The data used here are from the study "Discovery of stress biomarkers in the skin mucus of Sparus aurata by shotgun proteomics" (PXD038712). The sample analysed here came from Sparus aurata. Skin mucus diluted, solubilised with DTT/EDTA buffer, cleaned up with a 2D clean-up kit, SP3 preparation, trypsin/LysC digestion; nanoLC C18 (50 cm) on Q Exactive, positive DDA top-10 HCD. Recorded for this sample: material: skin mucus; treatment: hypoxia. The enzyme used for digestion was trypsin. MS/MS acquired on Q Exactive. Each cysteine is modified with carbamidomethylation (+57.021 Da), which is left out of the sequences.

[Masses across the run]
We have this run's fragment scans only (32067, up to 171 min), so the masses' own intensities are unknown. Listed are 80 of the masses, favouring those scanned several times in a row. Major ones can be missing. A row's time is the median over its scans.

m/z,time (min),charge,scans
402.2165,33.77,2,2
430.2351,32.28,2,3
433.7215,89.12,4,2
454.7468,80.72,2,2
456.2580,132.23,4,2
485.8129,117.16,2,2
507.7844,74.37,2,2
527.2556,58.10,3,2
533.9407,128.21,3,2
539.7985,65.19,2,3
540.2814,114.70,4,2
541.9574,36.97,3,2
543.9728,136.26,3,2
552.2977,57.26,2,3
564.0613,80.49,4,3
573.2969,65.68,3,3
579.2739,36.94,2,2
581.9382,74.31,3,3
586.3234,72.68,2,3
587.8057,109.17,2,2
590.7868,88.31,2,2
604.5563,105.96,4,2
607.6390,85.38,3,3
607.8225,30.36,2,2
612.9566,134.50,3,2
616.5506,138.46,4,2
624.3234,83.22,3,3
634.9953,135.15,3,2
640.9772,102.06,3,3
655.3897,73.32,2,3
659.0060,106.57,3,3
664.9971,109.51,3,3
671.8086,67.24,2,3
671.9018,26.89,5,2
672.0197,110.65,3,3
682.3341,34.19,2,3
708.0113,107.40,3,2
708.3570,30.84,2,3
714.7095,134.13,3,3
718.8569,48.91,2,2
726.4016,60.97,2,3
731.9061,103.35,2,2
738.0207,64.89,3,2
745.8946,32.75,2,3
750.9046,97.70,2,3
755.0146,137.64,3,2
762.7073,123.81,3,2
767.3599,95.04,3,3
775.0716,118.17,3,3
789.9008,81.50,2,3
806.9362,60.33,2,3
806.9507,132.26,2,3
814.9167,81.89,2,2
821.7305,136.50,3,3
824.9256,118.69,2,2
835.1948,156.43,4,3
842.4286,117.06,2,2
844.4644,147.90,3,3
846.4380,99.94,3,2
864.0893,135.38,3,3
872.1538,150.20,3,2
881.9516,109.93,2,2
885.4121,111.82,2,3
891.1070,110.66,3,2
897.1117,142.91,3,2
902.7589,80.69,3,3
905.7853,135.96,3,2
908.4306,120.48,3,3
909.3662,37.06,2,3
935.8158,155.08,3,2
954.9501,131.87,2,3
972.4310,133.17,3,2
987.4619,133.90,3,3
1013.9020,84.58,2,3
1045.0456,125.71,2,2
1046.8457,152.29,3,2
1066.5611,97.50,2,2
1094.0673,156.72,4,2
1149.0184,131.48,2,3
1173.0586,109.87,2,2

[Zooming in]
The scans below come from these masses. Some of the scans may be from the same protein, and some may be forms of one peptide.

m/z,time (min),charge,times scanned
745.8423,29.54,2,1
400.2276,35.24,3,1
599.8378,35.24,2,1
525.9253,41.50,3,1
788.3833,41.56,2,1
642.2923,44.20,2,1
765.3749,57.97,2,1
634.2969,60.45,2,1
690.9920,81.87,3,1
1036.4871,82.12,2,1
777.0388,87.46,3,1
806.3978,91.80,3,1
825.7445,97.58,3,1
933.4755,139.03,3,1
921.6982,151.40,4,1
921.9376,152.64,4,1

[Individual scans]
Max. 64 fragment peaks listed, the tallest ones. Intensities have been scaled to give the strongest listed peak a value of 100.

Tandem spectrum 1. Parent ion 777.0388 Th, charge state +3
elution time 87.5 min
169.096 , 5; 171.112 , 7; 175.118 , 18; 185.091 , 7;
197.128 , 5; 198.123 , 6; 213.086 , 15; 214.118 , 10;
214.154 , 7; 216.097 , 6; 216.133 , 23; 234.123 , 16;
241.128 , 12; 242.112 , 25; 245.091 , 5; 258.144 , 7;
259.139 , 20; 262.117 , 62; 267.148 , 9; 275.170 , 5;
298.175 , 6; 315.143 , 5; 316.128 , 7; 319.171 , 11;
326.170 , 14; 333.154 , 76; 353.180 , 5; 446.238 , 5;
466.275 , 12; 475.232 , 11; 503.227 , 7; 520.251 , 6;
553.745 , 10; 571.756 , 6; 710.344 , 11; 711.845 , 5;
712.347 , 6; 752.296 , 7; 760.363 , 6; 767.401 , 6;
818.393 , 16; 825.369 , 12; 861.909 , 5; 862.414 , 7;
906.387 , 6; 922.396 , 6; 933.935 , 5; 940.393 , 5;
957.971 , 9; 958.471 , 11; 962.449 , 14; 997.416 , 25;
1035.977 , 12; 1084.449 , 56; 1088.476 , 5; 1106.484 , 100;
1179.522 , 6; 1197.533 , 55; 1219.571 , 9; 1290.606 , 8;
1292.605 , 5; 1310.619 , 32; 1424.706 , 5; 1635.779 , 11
Likeliest peptide: TR(+0.98)FGGSSPDIILSGDDEDYKR (prob. 90%)
Annotation:
  175.118 y1
  466.275 y3
  710.344 y5
  825.369 y6
  940.393 y7
  997.416 y8
  1084.449 y9
  1197.533 y10
  1310.619 y11
  712.347 y12++
  1635.779 y14
  818.393 y14++
  861.909 y15++
  933.935 y17++
  962.449 y18++
  1035.977 y19++
  259.139 b2
  520.251 b5
  906.387 b9
  1179.522 y10-H2O
  1292.605 y11-H2O
  241.128 b2-H2O
  242.112 b2-NH3
  503.227 b5-NH3
  185.091 int SP
  213.086 int PD
  258.144 int LSG
  262.117 int FGG
  326.170 int PDI
  862.414 y15++ M+1

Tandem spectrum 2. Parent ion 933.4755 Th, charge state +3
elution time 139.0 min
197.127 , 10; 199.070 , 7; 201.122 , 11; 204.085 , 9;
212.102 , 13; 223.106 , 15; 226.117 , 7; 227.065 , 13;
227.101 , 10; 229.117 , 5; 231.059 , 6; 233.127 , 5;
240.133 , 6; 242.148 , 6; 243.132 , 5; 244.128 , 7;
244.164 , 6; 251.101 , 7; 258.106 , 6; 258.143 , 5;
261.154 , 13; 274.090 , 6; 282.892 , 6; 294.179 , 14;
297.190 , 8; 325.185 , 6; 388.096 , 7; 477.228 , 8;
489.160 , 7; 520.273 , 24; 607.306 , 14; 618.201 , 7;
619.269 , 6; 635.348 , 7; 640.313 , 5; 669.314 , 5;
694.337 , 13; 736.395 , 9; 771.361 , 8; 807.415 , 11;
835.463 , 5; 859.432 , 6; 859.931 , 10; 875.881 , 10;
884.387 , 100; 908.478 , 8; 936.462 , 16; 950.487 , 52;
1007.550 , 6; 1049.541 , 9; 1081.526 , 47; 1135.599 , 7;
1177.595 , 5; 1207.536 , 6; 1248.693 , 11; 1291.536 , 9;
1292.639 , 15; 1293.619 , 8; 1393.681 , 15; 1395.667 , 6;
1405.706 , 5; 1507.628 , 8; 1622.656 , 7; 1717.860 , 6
Likeliest peptide: RITTYTVDMPGGISEQLELSSPEFK (prob. 90%)
Annotation:
  294.179 y2
  520.273 y4
  607.306 y5
  694.337 y6
  807.415 y7
  936.462 y8
  1049.541 y9
  1177.595 y10
  1393.681 y12
  1717.860 y16
  859.432 y16++
  635.348 b5
  736.395 b6
  835.463 b7
  950.487 b8
  1081.526 b9
  1405.706 b13
  212.102 int PGG
  240.133 int GIS-H2O
  258.143 int GIS
  325.185 int PGGI
  859.931 y16++ M+1

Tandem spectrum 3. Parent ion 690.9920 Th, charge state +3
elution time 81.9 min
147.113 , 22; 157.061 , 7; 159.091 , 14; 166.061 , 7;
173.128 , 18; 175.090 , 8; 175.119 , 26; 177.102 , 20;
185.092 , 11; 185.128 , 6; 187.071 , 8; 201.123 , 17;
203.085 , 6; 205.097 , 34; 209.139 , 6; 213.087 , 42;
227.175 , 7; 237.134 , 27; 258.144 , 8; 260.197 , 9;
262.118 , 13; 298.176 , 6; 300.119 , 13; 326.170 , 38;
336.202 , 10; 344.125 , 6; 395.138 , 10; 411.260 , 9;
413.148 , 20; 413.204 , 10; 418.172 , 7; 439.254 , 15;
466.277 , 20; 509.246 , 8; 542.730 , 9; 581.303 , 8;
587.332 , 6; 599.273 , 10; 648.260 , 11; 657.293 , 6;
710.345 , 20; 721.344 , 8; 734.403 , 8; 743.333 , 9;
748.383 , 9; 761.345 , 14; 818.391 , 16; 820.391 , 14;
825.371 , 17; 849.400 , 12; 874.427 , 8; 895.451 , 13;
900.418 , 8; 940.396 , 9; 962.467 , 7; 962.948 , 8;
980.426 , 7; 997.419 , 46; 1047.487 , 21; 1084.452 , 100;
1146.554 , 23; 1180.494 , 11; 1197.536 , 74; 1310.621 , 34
Against scan 1, this peptide measures about 258.14 Da lighter. The peaks in common include that scan's y5, y6, y7, y8, y9, y10, y11 and y14++. Moved by the same mass: scan 1's b5 to 262.118 (b3 here), b9 to 648.260 (b7 here).
Likeliest peptide: FGGSSPDIILSGDDEDYKR (prob. 99%)
Annotation:
  175.119 y1
  466.277 y3
  581.303 y4
  710.345 y5
  825.371 y6
  940.396 y7
  997.419 y8
  1084.452 y9
  542.730 y9++
  1197.536 y10
  599.273 y10++
  1310.621 y11
  818.391 y14++
  205.097 b2
  262.118 b3
  648.260 b7
  761.345 b8
  874.427 b9
  418.172 b5-H2O
  743.333 b8-H2O
  177.102 a2
  173.128 int LS-CO
  185.092 int SP
  201.123 int LS
  213.087 int PD
  227.175 int II
  258.144 int LSG
  300.119 int SPD
  326.170 int PDI
  413.204 int SPDI
  439.254 int PDII

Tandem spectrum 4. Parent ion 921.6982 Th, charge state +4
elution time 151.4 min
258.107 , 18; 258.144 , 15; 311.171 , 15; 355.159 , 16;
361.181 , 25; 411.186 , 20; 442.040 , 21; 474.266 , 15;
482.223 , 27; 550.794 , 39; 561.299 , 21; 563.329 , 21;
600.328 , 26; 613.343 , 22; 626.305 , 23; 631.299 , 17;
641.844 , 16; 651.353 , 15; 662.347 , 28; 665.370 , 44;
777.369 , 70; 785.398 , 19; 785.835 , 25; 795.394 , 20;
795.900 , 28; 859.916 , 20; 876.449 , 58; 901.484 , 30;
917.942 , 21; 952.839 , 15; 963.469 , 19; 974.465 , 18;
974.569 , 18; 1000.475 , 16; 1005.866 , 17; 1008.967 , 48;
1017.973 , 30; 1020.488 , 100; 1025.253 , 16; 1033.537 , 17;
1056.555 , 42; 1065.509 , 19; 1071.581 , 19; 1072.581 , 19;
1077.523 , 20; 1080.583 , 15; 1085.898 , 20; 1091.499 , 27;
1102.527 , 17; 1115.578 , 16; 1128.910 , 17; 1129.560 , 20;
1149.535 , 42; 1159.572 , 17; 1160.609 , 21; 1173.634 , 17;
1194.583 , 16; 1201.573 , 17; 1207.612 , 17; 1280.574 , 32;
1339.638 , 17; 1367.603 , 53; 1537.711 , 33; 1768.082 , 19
Likeliest peptide: HITIGGLHAAEVTSSDENGGSIGLSMEGSVDTSLGER (prob. 90%)
Annotation:
  361.181 y3
  474.266 y4
  561.299 y5
  662.347 y6
  777.369 y7
  963.469 y9
  1020.488 y10
  1149.535 y11
  1280.574 y12
  1367.603 y13
  1537.711 y15
  550.794 b11++
  600.328 b12++
  795.394 b16++
  859.916 b17++
  1102.527 b23++
  641.844 b13-H2O++
  1008.967 b21-NH3++
  1065.509 b22-NH3++
  258.144 int GSI
  795.900 b16++ M+1

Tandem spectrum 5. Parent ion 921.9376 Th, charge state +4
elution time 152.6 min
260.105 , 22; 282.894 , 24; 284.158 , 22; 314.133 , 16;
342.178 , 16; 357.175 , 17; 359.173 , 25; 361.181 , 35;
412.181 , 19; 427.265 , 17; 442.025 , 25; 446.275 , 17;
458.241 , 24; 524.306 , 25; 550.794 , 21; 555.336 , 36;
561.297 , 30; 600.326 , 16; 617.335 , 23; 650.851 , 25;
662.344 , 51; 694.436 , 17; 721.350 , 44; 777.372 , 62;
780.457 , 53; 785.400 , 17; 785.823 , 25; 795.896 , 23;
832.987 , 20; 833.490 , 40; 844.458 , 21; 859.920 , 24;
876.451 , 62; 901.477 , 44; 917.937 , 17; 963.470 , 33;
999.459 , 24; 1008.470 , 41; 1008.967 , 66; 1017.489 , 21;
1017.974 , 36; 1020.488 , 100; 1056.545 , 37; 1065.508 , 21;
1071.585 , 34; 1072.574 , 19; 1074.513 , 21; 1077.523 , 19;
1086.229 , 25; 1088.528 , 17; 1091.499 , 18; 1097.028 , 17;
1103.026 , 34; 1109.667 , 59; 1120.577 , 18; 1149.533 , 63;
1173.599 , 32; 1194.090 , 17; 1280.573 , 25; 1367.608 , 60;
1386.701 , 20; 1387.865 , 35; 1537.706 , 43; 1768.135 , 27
Compared with scan 4, the neutral mass is about 0.96 Da heavier. Shared peaks include that scan's y6, y7, y9, y10, y11, y12, y13 and y15. Shifted by that mass, divided by the ion's charge: scan 4's b23++ to 1103.026.
Likeliest peptide: HITIGGLHAAEVTSSDEN(+0.98)GGSIGLSMEGSVDTSLGER (prob. 80%)
Annotation:
  361.181 y3
  561.297 y5
  662.344 y6
  777.372 y7
  963.470 y9
  1020.488 y10
  1149.533 y11
  1280.573 y12
  1367.608 y13
  1537.706 y15
  550.794 b11++
  600.326 b12++
  650.851 b13++
  859.920 b17++
  1017.974 b21++
  1074.513 b22++
  1103.026 b23++
  1008.470 b31+++
  1008.967 b21-H2O++
  1065.508 b22-H2O++

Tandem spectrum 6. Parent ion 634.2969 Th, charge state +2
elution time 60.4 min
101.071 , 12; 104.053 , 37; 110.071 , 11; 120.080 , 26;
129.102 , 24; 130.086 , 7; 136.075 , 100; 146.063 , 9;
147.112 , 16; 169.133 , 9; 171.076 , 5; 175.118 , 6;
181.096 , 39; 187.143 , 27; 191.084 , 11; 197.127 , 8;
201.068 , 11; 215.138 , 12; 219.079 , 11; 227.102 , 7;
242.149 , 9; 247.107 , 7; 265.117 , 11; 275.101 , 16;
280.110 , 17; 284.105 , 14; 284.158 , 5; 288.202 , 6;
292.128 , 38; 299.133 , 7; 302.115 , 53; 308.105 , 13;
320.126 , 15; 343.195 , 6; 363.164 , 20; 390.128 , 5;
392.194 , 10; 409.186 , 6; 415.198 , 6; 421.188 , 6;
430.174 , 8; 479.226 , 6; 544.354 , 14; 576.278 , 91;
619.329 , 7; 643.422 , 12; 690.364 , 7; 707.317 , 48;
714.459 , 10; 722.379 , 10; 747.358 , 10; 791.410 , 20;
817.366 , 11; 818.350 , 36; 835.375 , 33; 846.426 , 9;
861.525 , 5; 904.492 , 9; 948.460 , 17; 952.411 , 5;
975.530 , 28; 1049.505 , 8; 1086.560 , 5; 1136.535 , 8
Likeliest peptide: MSTIQMPSGGMK (prob. 99%)
Annotation:
  147.112 y1
  392.194 y4
  479.226 y5
  576.278 y6
  707.317 y7
  835.375 y8
  948.460 y9
  1049.505 y10
  1136.535 y11
  219.079 b2
  320.126 b3
  129.102 y1-H2O
  130.086 y1-NH3
  817.366 y8-H2O
  818.350 y8-NH3
  409.186 y8-H2O++
  201.068 b2-H2O
  302.115 b3-H2O
  415.198 b4-H2O
  191.084 a2
  292.128 a3
  187.143 int TI-CO
  197.127 int TI-H2O
  215.138 int TI
  242.149 int IQ
  299.133 int PSGG
  343.195 int TIQ
  430.174 int PSGGM
  101.071 imm Q
  104.053 imm M

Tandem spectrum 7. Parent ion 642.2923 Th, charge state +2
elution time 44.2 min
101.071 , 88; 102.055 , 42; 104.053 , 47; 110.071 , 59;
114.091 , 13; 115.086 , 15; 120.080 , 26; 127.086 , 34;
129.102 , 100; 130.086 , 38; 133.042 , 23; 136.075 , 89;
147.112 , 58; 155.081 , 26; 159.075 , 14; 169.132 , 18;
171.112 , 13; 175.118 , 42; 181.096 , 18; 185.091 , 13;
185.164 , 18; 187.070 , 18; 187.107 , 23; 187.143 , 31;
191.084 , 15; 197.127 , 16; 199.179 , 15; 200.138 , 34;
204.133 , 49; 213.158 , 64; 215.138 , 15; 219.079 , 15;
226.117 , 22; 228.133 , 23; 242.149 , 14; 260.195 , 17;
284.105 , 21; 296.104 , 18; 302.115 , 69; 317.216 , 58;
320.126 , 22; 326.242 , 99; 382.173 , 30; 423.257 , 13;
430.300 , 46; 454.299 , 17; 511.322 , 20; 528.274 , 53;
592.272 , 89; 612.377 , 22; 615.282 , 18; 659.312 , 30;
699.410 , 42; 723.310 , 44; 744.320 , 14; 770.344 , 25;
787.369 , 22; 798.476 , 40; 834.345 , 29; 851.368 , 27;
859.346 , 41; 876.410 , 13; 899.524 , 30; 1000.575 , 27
Compared with scan 6, the neutral mass is about 15.99 Da heavier. Recurring here: that scan's b2, b3 and y1. Shifted by that mass: scan 6's y6 to 592.272, y7 to 723.310, y8 to 851.368.
Likeliest peptide: MSTIQMPSGGM(+15.99)K (prob. 98%)
Annotation:
  147.112 y1
  592.272 y6
  723.310 y7
  851.368 y8
  219.079 b2
  320.126 b3
  129.102 y1-H2O
  130.086 y1-NH3
  528.274 y6-CH4SO
  659.312 y7-CH4SO
  787.369 y8-CH4SO
  834.345 y8-NH3
  302.115 b3-H2O
  191.084 a2
  101.071 imm Q
  104.053 imm M

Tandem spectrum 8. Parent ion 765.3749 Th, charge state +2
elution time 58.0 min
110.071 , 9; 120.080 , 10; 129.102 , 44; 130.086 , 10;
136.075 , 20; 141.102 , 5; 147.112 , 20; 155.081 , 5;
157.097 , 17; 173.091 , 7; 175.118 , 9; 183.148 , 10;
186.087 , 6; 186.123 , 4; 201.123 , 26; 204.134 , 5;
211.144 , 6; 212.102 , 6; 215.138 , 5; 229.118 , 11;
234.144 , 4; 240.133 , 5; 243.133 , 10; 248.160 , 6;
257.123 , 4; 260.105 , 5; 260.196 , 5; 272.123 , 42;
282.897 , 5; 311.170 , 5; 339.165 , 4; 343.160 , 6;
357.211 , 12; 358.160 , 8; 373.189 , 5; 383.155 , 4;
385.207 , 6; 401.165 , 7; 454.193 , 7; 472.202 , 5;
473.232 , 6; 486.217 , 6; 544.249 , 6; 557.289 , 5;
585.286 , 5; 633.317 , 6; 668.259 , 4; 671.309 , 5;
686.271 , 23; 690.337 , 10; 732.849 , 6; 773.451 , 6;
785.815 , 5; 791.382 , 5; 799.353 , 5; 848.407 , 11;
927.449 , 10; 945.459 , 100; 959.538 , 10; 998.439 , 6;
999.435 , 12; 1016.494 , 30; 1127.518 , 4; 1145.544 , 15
Likeliest peptide: GVDIEAPGTGGGGSDLK (prob. 99%)
Annotation:
  147.112 y1
  260.196 y2
  633.317 y7
  690.337 y8
  791.382 y9
  848.407 y10
  945.459 y11
  473.232 y11++
  1016.494 y12
  1145.544 y13
  157.097 b2
  272.123 b3
  385.207 b4
  585.286 b6
  130.086 y1-NH3
  357.211 y3-H2O
  927.449 y11-H2O
  1127.518 y13-H2O
  129.102 a2
  557.289 a6
  155.081 int PG
  201.123 int DI-CO
  215.138 int IE-CO
  229.118 int DI
  243.133 int IE
  358.160 int DIE

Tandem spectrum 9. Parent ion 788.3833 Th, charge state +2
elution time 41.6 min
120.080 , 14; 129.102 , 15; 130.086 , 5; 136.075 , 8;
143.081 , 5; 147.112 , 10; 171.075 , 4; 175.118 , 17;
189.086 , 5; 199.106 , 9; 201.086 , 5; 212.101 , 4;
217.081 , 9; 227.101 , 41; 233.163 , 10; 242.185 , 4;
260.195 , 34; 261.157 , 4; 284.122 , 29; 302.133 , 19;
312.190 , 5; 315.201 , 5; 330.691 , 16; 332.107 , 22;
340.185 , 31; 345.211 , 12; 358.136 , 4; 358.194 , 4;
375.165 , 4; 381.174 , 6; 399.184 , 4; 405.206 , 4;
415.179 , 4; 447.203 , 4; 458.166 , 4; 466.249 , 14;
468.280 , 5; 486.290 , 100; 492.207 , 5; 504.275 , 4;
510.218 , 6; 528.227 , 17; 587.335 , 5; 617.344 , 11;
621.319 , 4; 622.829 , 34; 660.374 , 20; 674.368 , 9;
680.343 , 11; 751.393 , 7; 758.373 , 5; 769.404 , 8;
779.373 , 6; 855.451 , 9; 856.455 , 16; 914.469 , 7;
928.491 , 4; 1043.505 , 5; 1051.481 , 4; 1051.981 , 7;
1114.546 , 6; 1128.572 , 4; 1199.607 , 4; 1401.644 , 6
Likeliest peptide: SEDLAEGVDVRTER (prob. 90%)
Annotation:
  175.118 y1
  405.206 y3
  660.374 y5
  466.249 y8++
  622.829 y11++
  680.343 y12++
  217.081 b2
  332.107 b3
  1401.644 b13
  758.373 y6-NH3
  856.455 y7-H2O
  914.469 y8-NH3
  1043.505 y9-NH3
  1114.546 y10-NH3
  189.086 a2
  779.373 prec-H2O++

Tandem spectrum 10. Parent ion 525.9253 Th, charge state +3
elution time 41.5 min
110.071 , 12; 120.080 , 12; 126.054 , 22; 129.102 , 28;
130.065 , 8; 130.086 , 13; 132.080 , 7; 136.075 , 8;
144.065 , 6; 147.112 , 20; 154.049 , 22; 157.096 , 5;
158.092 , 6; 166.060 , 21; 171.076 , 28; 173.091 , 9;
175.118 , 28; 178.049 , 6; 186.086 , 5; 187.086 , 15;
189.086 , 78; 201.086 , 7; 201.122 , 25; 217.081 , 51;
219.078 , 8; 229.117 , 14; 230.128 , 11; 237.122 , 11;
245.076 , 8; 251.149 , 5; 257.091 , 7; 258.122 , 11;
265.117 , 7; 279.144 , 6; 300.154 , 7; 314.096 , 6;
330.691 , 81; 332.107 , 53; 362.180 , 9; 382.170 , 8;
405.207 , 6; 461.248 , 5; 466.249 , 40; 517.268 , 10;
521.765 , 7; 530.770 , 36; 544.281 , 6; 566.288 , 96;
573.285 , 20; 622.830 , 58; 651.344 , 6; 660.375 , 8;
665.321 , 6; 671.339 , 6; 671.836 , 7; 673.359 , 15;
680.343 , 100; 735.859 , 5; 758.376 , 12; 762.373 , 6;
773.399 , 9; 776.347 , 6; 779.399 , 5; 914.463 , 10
The same neutral mass as scan 9, in a different charge state and at about the same time. Shared peaks include scan 9's b2, b3, y1, y3, y5, y8++, y11++ and y12++.
Likeliest peptide: SEDLAEGVDVRTER (prob. 99%)
Annotation:
  175.118 y1
  405.207 y3
  660.375 y5
  330.691 y5++
  466.249 y8++
  530.770 y9++
  566.288 y10++
  622.830 y11++
  680.343 y12++
  217.081 b2
  332.107 b3
  158.092 y1-NH3
  544.281 y4-NH3
  758.376 y6-NH3
  914.463 y8-NH3
  521.765 y9-H2O++
  671.339 y12-H2O++
  671.836 y12-NH3++
  735.859 y13-H2O++
  314.096 b3-H2O
  189.086 a2
  129.102 int GV-CO
  157.096 int GV
  173.091 int AE-CO
  201.086 int AE
  201.122 int DL-CO
  229.117 int DL
  245.076 int ED
  300.154 int DLA

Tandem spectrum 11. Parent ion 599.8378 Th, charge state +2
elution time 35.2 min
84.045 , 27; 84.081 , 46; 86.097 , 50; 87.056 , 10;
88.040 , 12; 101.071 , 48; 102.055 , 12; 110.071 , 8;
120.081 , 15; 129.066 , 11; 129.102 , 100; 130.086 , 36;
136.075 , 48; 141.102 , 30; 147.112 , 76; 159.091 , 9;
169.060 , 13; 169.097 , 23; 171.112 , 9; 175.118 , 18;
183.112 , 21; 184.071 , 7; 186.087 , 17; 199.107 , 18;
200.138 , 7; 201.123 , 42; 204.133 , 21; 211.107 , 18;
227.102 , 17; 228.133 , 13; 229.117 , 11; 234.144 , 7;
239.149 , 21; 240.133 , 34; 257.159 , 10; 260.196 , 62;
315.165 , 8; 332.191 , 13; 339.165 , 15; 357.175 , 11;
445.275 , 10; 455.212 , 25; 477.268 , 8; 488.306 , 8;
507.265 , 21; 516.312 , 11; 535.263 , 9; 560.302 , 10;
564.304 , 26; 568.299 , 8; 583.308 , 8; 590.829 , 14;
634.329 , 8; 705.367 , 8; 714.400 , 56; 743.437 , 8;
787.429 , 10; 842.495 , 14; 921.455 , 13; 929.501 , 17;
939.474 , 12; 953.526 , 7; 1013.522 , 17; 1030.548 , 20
Likeliest peptide: EVQKPELDIK (prob. 99%)
Annotation:
  147.112 y1
  260.196 y2
  488.306 y4
  714.400 y6
  842.495 y7
  229.117 b2
  357.175 b3
  939.474 b8
  129.102 y1-H2O
  130.086 y1-NH3
  953.526 y8-NH3
  477.268 y8-NH3++
  211.107 b2-H2O
  339.165 b3-H2O
  102.055 a1
  201.123 a2
  590.829 prec-H2O++
  455.212 int PELD
  568.299 int PELDI
  84.045 imm E-H2O
  84.081 imm K-NH3
  86.097 imm L/I
  88.040 imm D
  101.071 imm Q

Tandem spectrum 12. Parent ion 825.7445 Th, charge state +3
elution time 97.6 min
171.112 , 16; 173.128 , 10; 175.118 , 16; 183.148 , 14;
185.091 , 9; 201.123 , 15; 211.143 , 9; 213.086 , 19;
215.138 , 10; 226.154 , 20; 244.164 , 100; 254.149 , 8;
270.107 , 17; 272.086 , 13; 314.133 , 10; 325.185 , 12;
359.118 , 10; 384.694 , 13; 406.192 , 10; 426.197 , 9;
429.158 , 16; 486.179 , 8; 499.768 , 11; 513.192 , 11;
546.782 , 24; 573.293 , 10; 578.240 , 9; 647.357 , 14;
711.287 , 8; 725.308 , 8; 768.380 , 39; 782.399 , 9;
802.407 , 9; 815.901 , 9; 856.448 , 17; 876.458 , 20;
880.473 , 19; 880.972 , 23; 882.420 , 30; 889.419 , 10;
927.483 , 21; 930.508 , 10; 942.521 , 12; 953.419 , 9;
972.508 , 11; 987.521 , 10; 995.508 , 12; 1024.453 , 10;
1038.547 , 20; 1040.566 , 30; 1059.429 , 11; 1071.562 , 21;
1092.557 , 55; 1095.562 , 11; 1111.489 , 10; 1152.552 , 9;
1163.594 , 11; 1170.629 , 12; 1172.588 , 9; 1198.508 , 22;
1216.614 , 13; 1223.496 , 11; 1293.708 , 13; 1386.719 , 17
Likeliest peptide: MGPDTDVSLSSSKVEGDLNVTVPK (prob. 90%)
Annotation:
  244.164 y2
  942.521 y9
  1071.562 y10
  1170.629 y11
  880.473 y17++
  987.521 y19++
  1095.562 y21++
  1172.588 y23++
  226.154 y2-H2O
  1163.594 y23-H2O++
  270.107 int GPD
  314.133 int PDT
  429.158 int PDTD
  880.972 y17++ M+1

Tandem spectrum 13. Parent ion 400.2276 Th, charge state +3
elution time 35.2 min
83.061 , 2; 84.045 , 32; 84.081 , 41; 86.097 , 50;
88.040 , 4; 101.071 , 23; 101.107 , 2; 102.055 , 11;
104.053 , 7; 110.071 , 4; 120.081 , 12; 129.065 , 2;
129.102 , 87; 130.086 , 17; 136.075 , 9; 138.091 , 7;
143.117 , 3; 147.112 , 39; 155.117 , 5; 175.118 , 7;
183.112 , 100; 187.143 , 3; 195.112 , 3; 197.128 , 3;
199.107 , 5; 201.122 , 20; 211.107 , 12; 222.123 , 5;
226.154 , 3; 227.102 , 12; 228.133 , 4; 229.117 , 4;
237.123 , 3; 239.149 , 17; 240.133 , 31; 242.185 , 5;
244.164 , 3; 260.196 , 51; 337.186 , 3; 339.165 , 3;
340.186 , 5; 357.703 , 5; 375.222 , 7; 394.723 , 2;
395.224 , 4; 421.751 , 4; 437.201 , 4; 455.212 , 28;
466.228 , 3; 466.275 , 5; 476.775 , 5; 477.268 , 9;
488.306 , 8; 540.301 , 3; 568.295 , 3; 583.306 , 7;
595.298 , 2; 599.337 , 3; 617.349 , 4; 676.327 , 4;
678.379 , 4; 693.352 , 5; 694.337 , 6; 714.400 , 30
The same neutral mass as scan 11, at another charge and at about the same time. Shared peaks include that scan's b2, y1, y2, y4 and y6.
Likeliest peptide: EVQKPELDIK (prob. 99%)
Annotation:
  147.112 y1
  260.196 y2
  375.222 y3
  488.306 y4
  617.349 y5
  714.400 y6
  357.703 y6++
  421.751 y7++
  229.117 b2
  129.102 y1-H2O
  130.086 y1-NH3
  242.185 y2-H2O
  599.337 y5-H2O
  476.775 y8-H2O++
  477.268 y8-NH3++
  211.107 b2-H2O
  339.165 b3-H2O
  693.352 b6-H2O
  694.337 b6-NH3
  102.055 a1
  201.122 a2
  340.186 int PEL
  455.212 int PELD
  568.295 int PELDI
  84.045 imm E-H2O
  84.081 imm K-NH3
  86.097 imm L/I
  88.040 imm D
  101.071 imm Q
  101.107 imm K

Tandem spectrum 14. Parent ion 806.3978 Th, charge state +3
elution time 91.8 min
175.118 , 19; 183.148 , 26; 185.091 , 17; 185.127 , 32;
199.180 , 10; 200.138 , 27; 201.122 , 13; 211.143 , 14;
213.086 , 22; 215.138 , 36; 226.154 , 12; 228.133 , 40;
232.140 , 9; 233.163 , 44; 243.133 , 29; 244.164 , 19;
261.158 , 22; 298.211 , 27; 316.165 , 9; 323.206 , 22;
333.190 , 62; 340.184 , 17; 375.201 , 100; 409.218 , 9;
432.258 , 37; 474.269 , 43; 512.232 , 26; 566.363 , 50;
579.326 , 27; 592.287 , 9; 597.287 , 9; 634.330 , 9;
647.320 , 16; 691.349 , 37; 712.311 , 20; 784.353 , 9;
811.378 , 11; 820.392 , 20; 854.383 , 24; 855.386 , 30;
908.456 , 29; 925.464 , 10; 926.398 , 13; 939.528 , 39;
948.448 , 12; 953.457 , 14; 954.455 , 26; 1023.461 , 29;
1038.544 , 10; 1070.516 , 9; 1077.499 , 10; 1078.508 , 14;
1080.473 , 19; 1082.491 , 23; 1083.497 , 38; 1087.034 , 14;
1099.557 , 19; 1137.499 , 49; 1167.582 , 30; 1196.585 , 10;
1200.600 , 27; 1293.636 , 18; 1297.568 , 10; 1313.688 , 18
Likeliest peptide: IEGDIKAPDVEIGGPDVDTEGYK (prob. 90%)
Annotation:
  597.287 y5
  712.311 y6
  811.378 y7
  926.398 y8
  1023.461 y9
  512.232 y9++
  1080.473 y10
  1137.499 y11
  243.133 b2
  1038.544 b10
  1167.582 b11
  215.138 a2

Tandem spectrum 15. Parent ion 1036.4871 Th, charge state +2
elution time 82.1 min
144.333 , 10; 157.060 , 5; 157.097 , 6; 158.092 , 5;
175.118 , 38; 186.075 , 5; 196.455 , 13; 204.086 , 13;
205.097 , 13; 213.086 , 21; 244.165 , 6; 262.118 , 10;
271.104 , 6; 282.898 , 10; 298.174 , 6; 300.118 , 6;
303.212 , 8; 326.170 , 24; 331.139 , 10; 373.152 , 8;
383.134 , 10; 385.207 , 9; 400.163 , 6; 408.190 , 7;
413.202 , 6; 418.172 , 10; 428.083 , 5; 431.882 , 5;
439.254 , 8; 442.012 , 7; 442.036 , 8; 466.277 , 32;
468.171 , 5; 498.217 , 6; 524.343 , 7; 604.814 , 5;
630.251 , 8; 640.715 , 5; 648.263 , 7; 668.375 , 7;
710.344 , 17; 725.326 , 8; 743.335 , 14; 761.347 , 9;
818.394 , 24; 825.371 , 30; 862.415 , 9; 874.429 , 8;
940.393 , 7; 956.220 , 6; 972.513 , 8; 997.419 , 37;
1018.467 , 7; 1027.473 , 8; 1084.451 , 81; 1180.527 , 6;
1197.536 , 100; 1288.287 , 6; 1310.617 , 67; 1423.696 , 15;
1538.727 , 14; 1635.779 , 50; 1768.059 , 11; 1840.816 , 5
Likeliest peptide: FGGSSPDIILSGDDEDYKR isolated at M+1 (prob. 99%)
Annotation:
  175.118 y1
  303.212 y2
  466.277 y3
  710.344 y5
  825.371 y6
  940.393 y7
  997.419 y8
  1084.451 y9
  1197.536 y10
  1310.617 y11
  1423.696 y12
  1538.727 y13
  1635.779 y14
  818.394 y14++
  205.097 b2
  262.118 b3
  648.263 b7
  761.347 b8
  874.429 b9
  158.092 y1-NH3
  331.139 b4-H2O
  418.172 b5-H2O
  630.251 b7-H2O
  743.335 b8-H2O
  1027.473 prec-NH3++
  213.086 int PD
  300.118 int SPD
  326.170 int PDI
  413.202 int SPDI
  439.254 int PDII

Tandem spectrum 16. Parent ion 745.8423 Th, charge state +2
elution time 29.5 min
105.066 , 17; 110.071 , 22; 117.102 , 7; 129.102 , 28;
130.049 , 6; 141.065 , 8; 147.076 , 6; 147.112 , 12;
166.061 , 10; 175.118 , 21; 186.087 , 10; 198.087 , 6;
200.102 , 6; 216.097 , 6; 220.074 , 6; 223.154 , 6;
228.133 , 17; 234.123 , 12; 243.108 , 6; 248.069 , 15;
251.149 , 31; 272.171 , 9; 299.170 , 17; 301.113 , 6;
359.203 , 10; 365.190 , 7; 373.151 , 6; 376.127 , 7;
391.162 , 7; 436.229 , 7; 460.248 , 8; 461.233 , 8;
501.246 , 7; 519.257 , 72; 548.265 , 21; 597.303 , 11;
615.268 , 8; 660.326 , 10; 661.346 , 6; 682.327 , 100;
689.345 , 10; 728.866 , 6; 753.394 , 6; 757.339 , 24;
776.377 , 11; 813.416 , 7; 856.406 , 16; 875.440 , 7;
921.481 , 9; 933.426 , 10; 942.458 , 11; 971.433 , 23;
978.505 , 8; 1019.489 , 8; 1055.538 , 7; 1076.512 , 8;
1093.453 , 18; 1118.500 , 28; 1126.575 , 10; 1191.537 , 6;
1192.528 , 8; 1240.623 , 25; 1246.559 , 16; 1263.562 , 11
Likeliest peptide: VQAVCGEVEQSER (prob. 90%)
Annotation:
  175.118 y1
  933.426 y8
  1093.453 y9
  1192.528 y10
  1263.562 y11
  228.133 b2
  299.170 b3

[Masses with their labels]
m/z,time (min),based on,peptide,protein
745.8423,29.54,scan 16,VQAVCGEVEQSER,ABRAXAS2
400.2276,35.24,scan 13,EVQKPELDIK,AHNAK
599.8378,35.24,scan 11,EVQKPELDIK,AHNAK
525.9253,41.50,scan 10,SEDLAEGVDVRTER,AHNAK
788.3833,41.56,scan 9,SEDLAEGVDVRTER,AHNAK
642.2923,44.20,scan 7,MSTIQMPSGGM(+15.99)K,AHNAK
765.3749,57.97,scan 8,GVDIEAPGTGGGGSDLK,AHNAK
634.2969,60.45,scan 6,MSTIQMPSGGMK,AHNAK
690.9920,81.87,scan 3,FGGSSPDIILSGDDEDYKR,AHNAK
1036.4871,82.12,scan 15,FGGSSPDIILSGDDEDYKR isolated at M+1,AHNAK
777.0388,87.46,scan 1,TR(+0.98)FGGSSPDIILSGDDEDYKR,AHNAK
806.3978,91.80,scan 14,IEGDIKAPDVEIGGPDVDTEGYK,AHNAK
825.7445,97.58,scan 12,MGPDTDVSLSSSKVEGDLNVTVPK,AHNAK
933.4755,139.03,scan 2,RITTYTVDMPGGISEQLELSSPEFK,AHNAK
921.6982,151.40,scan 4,HITIGGLHAAEVTSSDENGGSIGLSMEGSVDTSLGER,AHNAK
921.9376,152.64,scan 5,HITIGGLHAAEVTSSDEN(+0.98)GGSIGLSMEGSVDTSLGER (uncertain),"AHNAK, if the peptide is right"

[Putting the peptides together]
- Scans 1, 2, 3, 4, 6, 7, 8, 9, 10, 11, 12, 13, 14 and 15: 10 peptides of AHNAK nucleoprotein (AHNAK, A0A671VWS5). These scans cover residues 49-69, 81-94, 111-135, 255-291, 406-417, 437-446, 504-527, 576-592 and 731-753 of its 6582 residues. Scan 5 may belong here too.